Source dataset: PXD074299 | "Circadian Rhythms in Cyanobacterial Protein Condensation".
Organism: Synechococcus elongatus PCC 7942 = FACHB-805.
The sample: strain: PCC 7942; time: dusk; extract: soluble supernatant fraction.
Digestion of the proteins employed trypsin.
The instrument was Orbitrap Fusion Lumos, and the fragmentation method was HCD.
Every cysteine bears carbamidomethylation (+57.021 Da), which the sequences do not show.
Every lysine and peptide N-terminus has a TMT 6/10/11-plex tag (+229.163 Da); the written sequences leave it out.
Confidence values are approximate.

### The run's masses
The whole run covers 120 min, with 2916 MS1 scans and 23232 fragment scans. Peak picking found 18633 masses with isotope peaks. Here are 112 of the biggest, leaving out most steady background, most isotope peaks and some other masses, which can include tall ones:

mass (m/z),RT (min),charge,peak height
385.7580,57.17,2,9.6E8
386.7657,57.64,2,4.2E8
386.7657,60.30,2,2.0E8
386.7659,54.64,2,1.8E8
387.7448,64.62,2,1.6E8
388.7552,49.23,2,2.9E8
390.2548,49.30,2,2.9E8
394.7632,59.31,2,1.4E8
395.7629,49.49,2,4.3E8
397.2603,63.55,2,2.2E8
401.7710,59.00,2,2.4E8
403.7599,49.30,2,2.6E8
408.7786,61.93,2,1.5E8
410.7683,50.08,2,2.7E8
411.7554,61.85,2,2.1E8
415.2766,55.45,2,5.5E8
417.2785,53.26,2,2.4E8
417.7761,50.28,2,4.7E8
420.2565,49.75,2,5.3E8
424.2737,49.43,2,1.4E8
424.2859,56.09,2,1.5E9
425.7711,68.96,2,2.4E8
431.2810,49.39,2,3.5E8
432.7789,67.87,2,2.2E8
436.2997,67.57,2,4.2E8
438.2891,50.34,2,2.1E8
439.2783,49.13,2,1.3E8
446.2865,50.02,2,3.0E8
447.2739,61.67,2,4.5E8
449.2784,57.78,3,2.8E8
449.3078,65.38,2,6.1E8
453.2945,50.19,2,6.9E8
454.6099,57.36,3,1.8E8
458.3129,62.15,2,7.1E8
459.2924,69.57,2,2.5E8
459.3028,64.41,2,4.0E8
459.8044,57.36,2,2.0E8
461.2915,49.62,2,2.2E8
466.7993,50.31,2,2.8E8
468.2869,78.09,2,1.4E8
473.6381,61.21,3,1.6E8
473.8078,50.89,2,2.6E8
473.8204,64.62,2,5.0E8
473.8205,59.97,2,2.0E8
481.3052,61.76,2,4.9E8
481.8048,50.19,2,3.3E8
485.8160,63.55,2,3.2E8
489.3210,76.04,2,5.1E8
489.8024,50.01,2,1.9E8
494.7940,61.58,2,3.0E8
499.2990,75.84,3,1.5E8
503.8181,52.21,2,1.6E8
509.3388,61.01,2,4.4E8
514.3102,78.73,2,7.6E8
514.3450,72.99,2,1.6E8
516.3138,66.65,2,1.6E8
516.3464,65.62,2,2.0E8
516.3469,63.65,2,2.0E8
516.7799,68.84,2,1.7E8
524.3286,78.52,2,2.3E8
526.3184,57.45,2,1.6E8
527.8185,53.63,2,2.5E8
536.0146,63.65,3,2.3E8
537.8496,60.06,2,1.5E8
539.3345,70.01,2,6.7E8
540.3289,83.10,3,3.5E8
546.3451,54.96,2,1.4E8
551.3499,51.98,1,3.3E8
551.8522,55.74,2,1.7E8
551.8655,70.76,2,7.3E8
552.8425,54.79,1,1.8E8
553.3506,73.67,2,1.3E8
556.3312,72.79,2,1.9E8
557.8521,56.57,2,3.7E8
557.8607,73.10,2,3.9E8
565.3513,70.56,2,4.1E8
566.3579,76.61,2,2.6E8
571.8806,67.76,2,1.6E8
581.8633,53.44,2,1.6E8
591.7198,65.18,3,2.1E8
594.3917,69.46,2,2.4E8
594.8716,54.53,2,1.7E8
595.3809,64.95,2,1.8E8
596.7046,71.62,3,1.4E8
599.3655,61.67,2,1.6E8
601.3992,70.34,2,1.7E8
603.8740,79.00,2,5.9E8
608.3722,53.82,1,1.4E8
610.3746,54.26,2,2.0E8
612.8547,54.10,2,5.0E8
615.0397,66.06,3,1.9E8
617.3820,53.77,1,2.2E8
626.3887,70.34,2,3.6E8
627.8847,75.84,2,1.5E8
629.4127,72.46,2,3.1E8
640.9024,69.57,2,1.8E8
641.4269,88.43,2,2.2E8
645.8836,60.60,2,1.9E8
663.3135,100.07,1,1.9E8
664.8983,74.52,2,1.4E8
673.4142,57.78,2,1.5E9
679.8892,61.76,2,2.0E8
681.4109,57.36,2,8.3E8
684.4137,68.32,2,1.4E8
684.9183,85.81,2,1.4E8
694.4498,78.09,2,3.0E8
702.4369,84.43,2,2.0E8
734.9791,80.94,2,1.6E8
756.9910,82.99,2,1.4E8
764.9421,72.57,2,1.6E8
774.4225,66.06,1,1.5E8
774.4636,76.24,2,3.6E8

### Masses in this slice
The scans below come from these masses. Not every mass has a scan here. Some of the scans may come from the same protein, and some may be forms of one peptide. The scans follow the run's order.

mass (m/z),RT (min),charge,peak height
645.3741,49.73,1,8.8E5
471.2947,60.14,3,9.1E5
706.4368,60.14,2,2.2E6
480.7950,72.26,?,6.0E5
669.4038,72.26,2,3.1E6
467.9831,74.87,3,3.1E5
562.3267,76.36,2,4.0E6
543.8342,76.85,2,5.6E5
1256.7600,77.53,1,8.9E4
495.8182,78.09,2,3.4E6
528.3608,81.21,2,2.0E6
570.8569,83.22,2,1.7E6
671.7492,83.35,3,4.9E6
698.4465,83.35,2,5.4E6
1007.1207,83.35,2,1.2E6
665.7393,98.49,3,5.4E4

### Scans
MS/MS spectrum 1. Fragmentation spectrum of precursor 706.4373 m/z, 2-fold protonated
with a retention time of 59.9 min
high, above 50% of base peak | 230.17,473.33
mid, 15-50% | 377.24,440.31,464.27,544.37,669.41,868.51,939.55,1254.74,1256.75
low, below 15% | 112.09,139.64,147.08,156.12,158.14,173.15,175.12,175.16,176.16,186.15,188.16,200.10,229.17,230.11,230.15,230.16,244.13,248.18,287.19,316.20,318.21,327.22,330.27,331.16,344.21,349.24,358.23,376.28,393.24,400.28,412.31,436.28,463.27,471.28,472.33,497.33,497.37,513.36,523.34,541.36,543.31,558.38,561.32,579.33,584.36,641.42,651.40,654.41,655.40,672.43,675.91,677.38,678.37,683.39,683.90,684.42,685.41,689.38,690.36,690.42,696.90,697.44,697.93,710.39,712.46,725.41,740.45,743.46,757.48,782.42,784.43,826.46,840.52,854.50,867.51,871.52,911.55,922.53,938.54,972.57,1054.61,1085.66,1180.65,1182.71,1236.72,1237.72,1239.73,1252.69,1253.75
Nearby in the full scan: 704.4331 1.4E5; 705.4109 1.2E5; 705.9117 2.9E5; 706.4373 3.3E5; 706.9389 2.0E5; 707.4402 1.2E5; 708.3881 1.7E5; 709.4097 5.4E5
Match: PLTQAQAPK
ID confidence: 99%
Explained peaks: {"y1": 376.28, "y2": 473.33, "y3": 544.37, "y4": 672.43, "y5": 743.46, "y6": 871.52, "y7": 972.57, "y8": 1085.66, "b1": 327.22, "b2": 440.31, "b3": 541.36, "b4": 669.41, "b5": 740.45, "b6": 868.51, "b7": 939.55, "y4-H2O": 654.41, "y4-NH3": 655.40, "y6-NH3": 854.50, "b3-H2O": 523.34, "b4-H2O": 651.40, "b7-NH3": 922.53, "a2": 412.31, "a3": 513.36, "a4": 641.42, "a5": 712.46, "a6": 840.52, "a7": 911.55, "precursor-H2O++": 697.44, "precursor-NH3++": 697.93, "internal QA": 200.10, "internal TQ": 230.11, "intact tag": 230.17}

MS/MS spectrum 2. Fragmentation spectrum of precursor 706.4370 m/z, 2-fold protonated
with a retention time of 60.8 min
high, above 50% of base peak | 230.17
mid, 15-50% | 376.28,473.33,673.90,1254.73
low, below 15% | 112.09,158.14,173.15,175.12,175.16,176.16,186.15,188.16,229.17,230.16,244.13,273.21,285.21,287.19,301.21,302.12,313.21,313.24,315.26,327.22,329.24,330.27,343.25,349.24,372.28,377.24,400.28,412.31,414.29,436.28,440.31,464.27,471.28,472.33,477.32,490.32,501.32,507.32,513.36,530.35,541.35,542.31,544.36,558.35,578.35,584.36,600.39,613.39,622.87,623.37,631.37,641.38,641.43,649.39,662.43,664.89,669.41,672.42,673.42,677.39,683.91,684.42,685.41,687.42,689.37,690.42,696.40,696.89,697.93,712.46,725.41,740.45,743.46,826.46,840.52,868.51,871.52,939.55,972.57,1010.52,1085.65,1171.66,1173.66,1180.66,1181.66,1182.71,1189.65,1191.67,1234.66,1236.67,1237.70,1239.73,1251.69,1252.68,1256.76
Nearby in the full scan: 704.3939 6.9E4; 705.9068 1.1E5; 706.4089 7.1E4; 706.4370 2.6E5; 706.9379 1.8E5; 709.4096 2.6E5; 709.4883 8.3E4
Same precursor as scan 1. The peaks in common include scan 1's y1, y2, y3, y4, y5, y6, y7 and y8.
Match: PLTQAQAPK
ID confidence: 99%
Explained peaks: {"y1": 376.28, "y2": 473.33, "y3": 544.36, "y4": 672.42, "y5": 743.46, "y6": 871.52, "y7": 972.57, "y8": 1085.65, "b1": 327.22, "b2": 440.31, "b3": 541.35, "b4": 669.41, "b5": 740.45, "b6": 868.51, "b7": 939.55, "a2": 412.31, "a3": 513.36, "a4": 641.43, "a5": 712.46, "a6": 840.52, "precursor-NH3++": 697.93, "intact tag": 230.17}

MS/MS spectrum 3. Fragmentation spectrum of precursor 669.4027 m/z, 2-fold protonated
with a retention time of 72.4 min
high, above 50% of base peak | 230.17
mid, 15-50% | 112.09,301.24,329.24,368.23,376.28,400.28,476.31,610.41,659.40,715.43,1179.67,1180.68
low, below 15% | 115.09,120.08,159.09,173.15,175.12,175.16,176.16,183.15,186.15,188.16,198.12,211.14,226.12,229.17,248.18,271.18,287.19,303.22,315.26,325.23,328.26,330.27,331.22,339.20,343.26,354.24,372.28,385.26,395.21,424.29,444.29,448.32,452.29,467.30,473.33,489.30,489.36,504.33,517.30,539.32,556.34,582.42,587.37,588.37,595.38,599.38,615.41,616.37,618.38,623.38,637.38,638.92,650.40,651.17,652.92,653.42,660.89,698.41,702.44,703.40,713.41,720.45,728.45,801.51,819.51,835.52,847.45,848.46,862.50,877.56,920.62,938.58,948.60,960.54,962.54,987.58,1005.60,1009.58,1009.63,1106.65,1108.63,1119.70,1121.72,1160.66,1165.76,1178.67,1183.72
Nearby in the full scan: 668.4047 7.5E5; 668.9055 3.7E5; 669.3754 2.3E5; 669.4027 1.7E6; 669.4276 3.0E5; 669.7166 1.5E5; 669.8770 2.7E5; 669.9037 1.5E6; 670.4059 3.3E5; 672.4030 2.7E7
Match: VFFPNQK
ID confidence: 99%
Explained peaks: {"y1": 376.28, "y2": 504.33, "y3": 618.38, "y4": 715.43, "y5": 862.50, "b1": 329.24, "b2": 476.31, "b3": 623.38, "y4-NH3": 698.41, "a1": 301.24, "a2": 448.32, "a3": 595.38, "precursor-NH3++": 660.89, "imm. F": 120.08, "intact tag": 230.17}

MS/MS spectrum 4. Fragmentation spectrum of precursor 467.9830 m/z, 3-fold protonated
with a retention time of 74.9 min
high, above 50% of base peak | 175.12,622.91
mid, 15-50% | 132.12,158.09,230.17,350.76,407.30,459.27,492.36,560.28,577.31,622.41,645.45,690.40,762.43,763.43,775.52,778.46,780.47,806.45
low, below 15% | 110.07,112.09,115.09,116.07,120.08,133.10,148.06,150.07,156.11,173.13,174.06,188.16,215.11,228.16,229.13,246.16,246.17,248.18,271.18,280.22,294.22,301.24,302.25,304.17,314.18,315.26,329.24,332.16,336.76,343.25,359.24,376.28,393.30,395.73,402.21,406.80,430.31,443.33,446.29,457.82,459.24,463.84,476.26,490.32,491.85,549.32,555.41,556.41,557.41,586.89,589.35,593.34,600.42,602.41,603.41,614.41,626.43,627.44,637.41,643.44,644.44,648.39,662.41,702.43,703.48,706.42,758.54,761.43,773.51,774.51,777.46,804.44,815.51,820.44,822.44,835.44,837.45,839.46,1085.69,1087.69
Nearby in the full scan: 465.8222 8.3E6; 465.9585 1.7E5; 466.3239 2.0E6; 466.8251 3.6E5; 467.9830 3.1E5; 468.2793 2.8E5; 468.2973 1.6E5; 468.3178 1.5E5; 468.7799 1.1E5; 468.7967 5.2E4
Match: KLILGPFR
ID confidence: 99%
Explained peaks: {"y1": 175.12, "y4": 476.26, "y5": 589.35, "y6": 702.43, "y7": 815.51, "b1++": 294.22, "b2++": 350.76, "b3++": 407.30, "b4++": 463.84, "b5++": 492.36, "b7++": 614.41, "y1-NH3": 158.09, "y3-NH3": 402.21, "y4-NH3": 459.24, "imm. R-NH3": 112.09, "imm. F": 120.08, "intact tag": 230.17}

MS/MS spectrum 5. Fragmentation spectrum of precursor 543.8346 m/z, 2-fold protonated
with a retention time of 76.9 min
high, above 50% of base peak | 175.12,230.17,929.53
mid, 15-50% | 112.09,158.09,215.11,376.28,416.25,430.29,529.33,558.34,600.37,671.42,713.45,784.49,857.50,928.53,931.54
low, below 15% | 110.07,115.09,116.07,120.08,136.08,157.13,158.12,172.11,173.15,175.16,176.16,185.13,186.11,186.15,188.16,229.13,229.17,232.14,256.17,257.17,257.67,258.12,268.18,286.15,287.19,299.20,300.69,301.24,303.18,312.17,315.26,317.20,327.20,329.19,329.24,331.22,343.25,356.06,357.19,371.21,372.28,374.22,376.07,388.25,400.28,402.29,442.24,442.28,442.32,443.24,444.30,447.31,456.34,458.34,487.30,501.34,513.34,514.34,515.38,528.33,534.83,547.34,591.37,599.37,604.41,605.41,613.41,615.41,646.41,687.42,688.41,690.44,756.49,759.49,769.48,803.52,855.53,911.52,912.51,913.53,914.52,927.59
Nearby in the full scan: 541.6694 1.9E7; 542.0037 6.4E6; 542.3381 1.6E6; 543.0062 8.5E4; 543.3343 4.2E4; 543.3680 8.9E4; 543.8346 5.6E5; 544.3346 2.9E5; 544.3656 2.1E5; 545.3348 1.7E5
Match: WLAIAAGR
ID confidence: 99%
Explained peaks: {"y1": 175.12, "y2": 232.14, "y3": 303.18, "y4": 374.22, "y5": 487.30, "y6": 558.34, "y7": 671.42, "b1": 416.25, "b2": 529.33, "b3": 600.37, "b4": 713.45, "b5": 784.49, "b6": 855.53, "y1-NH3": 158.09, "y2-NH3": 215.11, "y3-NH3": 286.15, "y4-NH3": 357.19, "a1": 388.25, "a2": 501.34, "precursor-H2O++": 534.83, "internal AIA": 256.17, "internal AIAA": 327.20, "imm. R-NH3": 112.09, "intact tag": 230.17}

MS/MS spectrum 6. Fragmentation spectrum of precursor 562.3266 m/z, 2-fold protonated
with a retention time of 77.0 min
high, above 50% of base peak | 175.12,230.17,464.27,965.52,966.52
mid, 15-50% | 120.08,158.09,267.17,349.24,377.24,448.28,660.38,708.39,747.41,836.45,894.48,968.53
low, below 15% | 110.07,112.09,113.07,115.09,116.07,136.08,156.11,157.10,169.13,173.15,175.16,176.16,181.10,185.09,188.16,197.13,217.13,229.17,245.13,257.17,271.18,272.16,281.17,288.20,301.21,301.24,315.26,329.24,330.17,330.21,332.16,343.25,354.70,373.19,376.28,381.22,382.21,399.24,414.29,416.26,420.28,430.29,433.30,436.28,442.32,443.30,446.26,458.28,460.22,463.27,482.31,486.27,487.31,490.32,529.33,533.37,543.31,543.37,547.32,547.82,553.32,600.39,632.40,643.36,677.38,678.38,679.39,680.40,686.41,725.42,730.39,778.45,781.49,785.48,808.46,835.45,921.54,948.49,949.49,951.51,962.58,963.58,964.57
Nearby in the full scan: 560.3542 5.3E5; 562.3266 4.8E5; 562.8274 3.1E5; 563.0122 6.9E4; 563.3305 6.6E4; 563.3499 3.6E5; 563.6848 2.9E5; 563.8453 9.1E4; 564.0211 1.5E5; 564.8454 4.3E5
Match: FSPFQIR
ID confidence: 98%
Explained peaks: {"y1": 175.12, "y2": 288.20, "y3": 416.26, "y5": 660.38, "y6": 747.41, "b1": 377.24, "b2": 464.27, "b4": 708.39, "b5": 836.45, "y1-NH3": 158.09, "y2-NH3": 271.18, "y3-NH3": 399.24, "y5-NH3": 643.36, "y6-NH3": 730.39, "b2-H2O": 446.26, "b3-H2O": 543.31, "a1": 349.24, "a2": 436.28, "a4": 680.40, "a5": 808.46, "precursor-H2O++": 553.32, "internal SPF": 332.16, "internal PFQ": 373.19, "internal SPFQ": 460.22, "internal PFQI": 486.27, "imm. R-NH3": 112.09, "imm. F": 120.08, "intact tag": 230.17}

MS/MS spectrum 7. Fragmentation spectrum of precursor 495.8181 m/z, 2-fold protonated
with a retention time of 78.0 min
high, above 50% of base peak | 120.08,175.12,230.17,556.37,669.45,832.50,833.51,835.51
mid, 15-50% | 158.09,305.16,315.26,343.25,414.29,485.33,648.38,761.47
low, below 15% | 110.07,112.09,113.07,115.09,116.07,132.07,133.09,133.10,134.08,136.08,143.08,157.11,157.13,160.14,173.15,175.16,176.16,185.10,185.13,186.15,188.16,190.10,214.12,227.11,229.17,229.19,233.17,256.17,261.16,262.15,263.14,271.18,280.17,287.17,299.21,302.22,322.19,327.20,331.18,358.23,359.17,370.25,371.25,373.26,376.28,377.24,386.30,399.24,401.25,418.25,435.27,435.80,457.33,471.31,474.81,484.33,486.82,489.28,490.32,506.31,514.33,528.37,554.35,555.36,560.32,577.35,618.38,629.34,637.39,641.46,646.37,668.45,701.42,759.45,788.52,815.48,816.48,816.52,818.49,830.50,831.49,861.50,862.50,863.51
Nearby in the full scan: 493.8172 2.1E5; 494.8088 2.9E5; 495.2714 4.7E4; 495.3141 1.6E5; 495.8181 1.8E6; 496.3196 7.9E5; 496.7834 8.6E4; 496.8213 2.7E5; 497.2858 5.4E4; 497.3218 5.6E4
Match: LAAALFR
ID confidence: 99%
Explained peaks: {"y1": 175.12, "y2": 322.19, "y3": 435.27, "y4": 506.31, "y5": 577.35, "y6": 648.38, "b1": 343.25, "b2": 414.29, "b3": 485.33, "b4": 556.37, "b5": 669.45, "b6": 816.52, "y1-H2O": 157.11, "y1-NH3": 158.09, "y2-NH3": 305.16, "y3-NH3": 418.25, "y4-NH3": 489.28, "y5-NH3": 560.32, "a1": 315.26, "a2": 386.30, "a3": 457.33, "a4": 528.37, "a5": 641.46, "a6": 788.52, "precursor-H2O++": 486.82, "internal AA-CO": 115.09, "internal AA": 143.08, "internal AL-CO": 157.13, "internal AL": 185.13, "internal AAA": 214.12, "internal LF-CO": 233.17, "internal AAL": 256.17, "internal LF": 261.16, "internal AAAL": 327.20, "imm. R-NH3": 112.09, "imm. F": 120.08, "intact tag": 230.17}

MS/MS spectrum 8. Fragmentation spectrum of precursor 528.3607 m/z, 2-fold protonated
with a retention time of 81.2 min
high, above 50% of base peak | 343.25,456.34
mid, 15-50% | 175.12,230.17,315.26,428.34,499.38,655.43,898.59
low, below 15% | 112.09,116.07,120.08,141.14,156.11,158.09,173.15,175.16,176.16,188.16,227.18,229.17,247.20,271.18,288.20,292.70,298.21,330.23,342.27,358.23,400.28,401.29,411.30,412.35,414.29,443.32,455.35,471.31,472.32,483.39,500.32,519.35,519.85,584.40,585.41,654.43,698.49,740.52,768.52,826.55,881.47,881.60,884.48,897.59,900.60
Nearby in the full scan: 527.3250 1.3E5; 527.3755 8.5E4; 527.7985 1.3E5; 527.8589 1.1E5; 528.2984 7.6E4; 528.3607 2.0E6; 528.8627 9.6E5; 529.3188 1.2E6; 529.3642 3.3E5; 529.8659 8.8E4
Match: QLLAILR
ID confidence: 99%
Explained peaks: {"y1": 175.12, "y2": 288.20, "y3": 401.29, "y4": 472.32, "y5": 585.41, "y6": 698.49, "b1": 358.23, "b2": 471.31, "b3": 584.40, "b4": 655.43, "b5": 768.52, "b6": 881.60, "y1-NH3": 158.09, "y2-NH3": 271.18, "a1": 330.23, "a2": 443.32, "a5": 740.52, "precursor-H2O++": 519.35, "precursor-NH3++": 519.85, "internal LLA": 298.21, "internal LLAI": 411.30, "imm. R-NH3": 112.09, "intact tag": 230.17}

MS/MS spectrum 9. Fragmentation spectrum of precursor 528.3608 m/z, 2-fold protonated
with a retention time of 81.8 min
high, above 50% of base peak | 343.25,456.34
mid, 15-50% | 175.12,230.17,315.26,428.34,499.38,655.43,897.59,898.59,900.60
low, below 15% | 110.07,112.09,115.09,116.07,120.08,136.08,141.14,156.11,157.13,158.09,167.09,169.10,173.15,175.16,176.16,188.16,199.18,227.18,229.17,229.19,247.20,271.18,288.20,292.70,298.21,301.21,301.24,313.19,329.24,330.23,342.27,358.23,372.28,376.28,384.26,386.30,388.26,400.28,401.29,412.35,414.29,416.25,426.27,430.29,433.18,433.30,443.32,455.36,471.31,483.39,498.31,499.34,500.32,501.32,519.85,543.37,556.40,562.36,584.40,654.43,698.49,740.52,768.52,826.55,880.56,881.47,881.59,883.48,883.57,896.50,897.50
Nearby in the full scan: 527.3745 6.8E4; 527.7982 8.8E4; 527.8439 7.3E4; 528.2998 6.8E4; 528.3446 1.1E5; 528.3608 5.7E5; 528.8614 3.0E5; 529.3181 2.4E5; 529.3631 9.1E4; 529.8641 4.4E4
The same precursor as scan 8. The peaks in common include that scan's b2, b3, b4, b5, y1, y2, y3 and y6.
Match: QLLAILR
ID confidence: 99%
Explained peaks: {"y1": 175.12, "y2": 288.20, "y3": 401.29, "y6": 698.49, "b1": 358.23, "b2": 471.31, "b3": 584.40, "b4": 655.43, "b5": 768.52, "y1-NH3": 158.09, "y2-NH3": 271.18, "y3-NH3": 384.26, "a1": 330.23, "a2": 443.32, "a3": 556.40, "a5": 740.52, "precursor-NH3++": 519.85, "internal LLA": 298.21, "imm. R-NH3": 112.09, "intact tag": 230.17}

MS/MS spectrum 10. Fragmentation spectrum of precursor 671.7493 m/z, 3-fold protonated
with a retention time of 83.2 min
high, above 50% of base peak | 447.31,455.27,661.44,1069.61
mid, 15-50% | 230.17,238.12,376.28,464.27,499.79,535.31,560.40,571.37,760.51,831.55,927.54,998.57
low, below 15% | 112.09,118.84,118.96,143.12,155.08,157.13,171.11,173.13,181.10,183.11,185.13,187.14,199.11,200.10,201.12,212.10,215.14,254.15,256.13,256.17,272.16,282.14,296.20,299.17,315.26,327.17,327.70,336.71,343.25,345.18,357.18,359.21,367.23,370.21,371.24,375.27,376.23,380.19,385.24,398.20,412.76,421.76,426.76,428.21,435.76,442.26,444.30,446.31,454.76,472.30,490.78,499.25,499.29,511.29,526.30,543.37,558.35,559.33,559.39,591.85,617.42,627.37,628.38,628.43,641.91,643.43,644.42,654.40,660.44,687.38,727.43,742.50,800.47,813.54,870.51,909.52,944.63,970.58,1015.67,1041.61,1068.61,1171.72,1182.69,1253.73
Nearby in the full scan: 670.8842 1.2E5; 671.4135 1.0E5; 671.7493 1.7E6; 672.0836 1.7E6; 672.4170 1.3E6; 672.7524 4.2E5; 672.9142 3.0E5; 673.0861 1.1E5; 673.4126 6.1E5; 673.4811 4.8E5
Match: ELVTPTGAAIAVTLAK
ID confidence: 99%
Explained peaks: {"y1": 376.28, "y2": 447.31, "y3": 560.40, "y4": 661.44, "y5": 760.51, "y6": 831.55, "y7": 944.63, "y8": 1015.67, "b1": 359.21, "b2": 472.30, "b3": 571.37, "b6": 870.51, "b7": 927.54, "b8": 998.57, "b9": 1069.61, "b10": 1182.69, "b11": 1253.73, "y4-H2O": 643.43, "y4-NH3": 644.42, "y5-H2O": 742.50, "y6-H2O": 813.54, "b4-H2O": 654.40, "b7-H2O": 909.52, "a2": 444.30, "a3": 543.37, "a8": 970.58, "a9": 1041.61, "internal AV-CO": 143.12, "internal AI-CO": 157.13, "internal AV": 171.11, "internal VT-CO": 173.13, "internal TP-H2O": 181.10, "internal VT-H2O": 183.11, "internal AI": 185.13, "internal TL-CO": 187.14, "internal TP": 199.11, "internal GAA": 200.10, "internal VT": 201.12, "internal TL": 215.14, "internal PTG-H2O": 238.12, "internal AVT-H2O": 254.15, "internal PTG": 256.13, "internal AAI": 256.17, "internal AVT": 272.16, "internal PTGA": 327.17, "internal TPTG": 357.18, "internal PTGAA": 398.20, "internal PTGAAI": 511.29, "intact tag": 230.17}

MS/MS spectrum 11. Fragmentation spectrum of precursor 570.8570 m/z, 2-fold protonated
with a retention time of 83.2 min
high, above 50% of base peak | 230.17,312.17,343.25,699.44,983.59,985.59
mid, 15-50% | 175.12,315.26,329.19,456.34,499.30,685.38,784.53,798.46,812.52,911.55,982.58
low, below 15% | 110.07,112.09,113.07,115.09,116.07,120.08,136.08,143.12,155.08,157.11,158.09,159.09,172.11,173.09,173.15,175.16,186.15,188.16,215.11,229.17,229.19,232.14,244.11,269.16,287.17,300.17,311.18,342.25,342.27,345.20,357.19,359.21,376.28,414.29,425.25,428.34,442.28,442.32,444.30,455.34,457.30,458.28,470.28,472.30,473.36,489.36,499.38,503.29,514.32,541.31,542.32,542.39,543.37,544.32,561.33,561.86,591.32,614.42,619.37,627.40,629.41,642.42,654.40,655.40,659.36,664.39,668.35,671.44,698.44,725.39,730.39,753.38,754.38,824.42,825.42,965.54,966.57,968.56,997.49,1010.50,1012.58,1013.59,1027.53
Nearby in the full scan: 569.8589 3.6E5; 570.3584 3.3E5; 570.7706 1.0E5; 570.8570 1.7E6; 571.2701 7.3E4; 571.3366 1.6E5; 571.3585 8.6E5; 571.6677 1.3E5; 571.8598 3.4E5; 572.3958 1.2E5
Match: LLWGIPGR
ID confidence: 99%
Explained peaks: {"y1": 175.12, "y2": 232.14, "y3": 329.19, "y4": 442.28, "y5": 499.30, "y6": 685.38, "y7": 798.46, "b1": 343.25, "b2": 456.34, "b3": 642.42, "b4": 699.44, "b5": 812.52, "y1-H2O": 157.11, "y1-NH3": 158.09, "y2-NH3": 215.11, "y3-H2O": 311.18, "y3-NH3": 312.17, "y4-NH3": 425.25, "y6-NH3": 668.35, "a1": 315.26, "a2": 428.34, "a3": 614.42, "a4": 671.44, "a5": 784.53, "precursor-H2O++": 561.86, "internal PG": 155.08, "internal WG": 244.11, "internal LW": 300.17, "internal LWG": 357.19, "internal LWGI": 470.28, "imm. R-NH3": 112.09, "imm. W": 159.09, "intact tag": 230.17}

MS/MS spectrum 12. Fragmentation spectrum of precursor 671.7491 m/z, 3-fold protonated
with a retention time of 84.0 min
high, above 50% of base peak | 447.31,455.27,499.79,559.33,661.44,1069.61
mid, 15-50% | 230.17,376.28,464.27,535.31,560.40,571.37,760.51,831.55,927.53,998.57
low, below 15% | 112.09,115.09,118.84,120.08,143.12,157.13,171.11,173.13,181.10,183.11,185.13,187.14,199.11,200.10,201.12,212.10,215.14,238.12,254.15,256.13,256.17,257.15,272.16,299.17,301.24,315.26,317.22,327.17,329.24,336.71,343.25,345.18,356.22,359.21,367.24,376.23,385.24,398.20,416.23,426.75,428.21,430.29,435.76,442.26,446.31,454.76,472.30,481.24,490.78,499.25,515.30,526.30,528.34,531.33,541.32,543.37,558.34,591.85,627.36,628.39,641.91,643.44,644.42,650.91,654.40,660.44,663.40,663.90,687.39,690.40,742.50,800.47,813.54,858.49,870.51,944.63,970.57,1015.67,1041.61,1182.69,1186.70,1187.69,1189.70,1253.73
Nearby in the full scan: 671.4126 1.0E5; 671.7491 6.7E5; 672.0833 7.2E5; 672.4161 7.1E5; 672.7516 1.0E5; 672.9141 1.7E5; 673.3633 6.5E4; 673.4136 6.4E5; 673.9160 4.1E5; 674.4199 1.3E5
Same precursor as scan 10. The peaks in common include that scan's y1, y2, y3, y4, y5, y6, y7 and y8.
Match: ELVTPTGAAIAVTLAK
ID confidence: 99%
Explained peaks: {"y1": 376.28, "y2": 447.31, "y3": 560.40, "y4": 661.44, "y5": 760.51, "y6": 831.55, "y7": 944.63, "y8": 1015.67, "b1": 359.21, "b2": 472.30, "b3": 571.37, "b6": 870.51, "b7": 927.53, "b8": 998.57, "b9": 1069.61, "b10": 1182.69, "b11": 1253.73, "y2-NH3": 430.29, "y4-H2O": 643.44, "y4-NH3": 644.42, "y5-H2O": 742.50, "y6-H2O": 813.54, "b4-H2O": 654.40, "a3": 543.37, "a8": 970.57, "a9": 1041.61, "internal AV-CO": 143.12, "internal AI-CO": 157.13, "internal AV": 171.11, "internal VT-CO": 173.13, "internal TP-H2O": 181.10, "internal VT-H2O": 183.11, "internal AI": 185.13, "internal TL-CO": 187.14, "internal TP": 199.11, "internal GAA": 200.10, "internal VT": 201.12, "internal TL": 215.14, "internal PTG-H2O": 238.12, "internal AVT-H2O": 254.15, "internal PTG": 256.13, "internal AAI": 256.17, "internal AVT": 272.16, "internal PTGA": 327.17, "internal IAVT": 385.24, "internal PTGAA": 398.20, "intact tag": 230.17}

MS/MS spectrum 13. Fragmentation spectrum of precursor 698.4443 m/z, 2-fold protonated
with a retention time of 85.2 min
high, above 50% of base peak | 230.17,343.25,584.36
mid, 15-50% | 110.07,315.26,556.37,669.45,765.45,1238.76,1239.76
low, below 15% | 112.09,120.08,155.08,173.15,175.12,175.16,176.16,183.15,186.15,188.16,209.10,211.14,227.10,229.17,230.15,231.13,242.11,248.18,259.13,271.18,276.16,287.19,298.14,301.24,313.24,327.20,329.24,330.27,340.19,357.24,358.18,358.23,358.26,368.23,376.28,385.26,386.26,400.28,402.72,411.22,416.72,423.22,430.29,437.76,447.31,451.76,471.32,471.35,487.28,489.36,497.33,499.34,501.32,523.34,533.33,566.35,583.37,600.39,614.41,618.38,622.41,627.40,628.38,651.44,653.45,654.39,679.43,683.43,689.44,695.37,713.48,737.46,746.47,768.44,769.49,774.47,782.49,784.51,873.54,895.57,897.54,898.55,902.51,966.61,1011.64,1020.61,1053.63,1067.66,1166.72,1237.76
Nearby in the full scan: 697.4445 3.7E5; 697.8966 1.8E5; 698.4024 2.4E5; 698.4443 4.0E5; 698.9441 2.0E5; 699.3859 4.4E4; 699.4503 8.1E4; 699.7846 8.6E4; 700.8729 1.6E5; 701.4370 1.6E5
Match: LGVQFVFK
ID confidence: 99%
Explained peaks: {"y1": 376.28, "y2": 523.34, "y3": 622.41, "y5": 897.54, "y7": 1053.63, "b1": 343.25, "b2": 400.28, "b3": 499.34, "b4": 627.40, "b5": 774.47, "b6": 873.54, "b7": 1020.61, "y1-H2O": 358.26, "a1": 315.26, "a3": 471.35, "a5": 746.47, "precursor-H2O++": 689.44, "imm. F": 120.08, "intact tag": 230.17}

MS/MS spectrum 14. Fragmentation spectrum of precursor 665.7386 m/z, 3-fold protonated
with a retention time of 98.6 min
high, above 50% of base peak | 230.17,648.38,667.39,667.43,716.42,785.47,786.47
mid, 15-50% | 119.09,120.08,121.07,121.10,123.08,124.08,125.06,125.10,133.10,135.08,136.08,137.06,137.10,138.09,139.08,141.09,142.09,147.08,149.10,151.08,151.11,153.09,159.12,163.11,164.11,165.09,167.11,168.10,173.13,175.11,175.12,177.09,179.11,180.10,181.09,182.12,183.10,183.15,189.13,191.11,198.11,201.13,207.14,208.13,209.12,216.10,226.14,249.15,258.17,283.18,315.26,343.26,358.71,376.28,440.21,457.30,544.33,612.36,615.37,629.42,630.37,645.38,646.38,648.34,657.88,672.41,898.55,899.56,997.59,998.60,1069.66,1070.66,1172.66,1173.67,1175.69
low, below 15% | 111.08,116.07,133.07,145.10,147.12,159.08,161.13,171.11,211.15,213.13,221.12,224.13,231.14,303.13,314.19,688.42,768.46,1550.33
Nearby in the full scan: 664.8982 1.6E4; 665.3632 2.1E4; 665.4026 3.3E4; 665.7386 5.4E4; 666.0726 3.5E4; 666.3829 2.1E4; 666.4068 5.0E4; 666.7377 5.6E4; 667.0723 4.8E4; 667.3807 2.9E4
Match: unassigned

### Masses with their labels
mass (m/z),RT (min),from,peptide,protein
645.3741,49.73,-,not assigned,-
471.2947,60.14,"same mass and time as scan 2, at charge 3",PLTQAQAPK,idiA
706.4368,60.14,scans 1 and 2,PLTQAQAPK,idiA
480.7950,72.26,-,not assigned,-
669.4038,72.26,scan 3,VFFPNQK,idiA
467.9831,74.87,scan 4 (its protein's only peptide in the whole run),KLILGPFR,Fatty acid hydroxylase domain-containing protein (Q31PX8) (rests on one peptide)
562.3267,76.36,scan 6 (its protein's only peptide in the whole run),FSPFQIR,Uncharacterized protein (Q31RQ0) (rests on one peptide)
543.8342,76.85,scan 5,WLAIAAGR,Ribonuclease II (Q31MZ3)
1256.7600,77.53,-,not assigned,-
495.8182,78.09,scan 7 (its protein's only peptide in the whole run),LAAALFR,EcsC family protein (Q31ML3) (rests on one peptide)
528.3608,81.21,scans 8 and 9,QLLAILR,Ribonuclease II (Q31MZ3)
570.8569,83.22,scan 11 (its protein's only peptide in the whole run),LLWGIPGR,mutS2 (rests on one peptide)
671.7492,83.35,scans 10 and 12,ELVTPTGAAIAVTLAK,Synpcc7942_2351
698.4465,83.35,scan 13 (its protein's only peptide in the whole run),LGVQFVFK,kdsA (rests on one peptide)
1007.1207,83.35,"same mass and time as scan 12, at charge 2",ELVTPTGAAIAVTLAK,Synpcc7942_2351
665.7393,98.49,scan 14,not assigned,-

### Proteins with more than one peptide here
- Scans 1, 2 and 3: 2 peptides of Iron deficiency-induced protein A (idiA, Q31L64). These scans cover residues 112-120 and 260-266 of its 357 residues.
- Scans 5, 8 and 9: 2 peptides of Ribonuclease II (Synpcc7942_1546, Q31MZ3). These scans cover residues 142-149 and 277-283 of its 465 residues.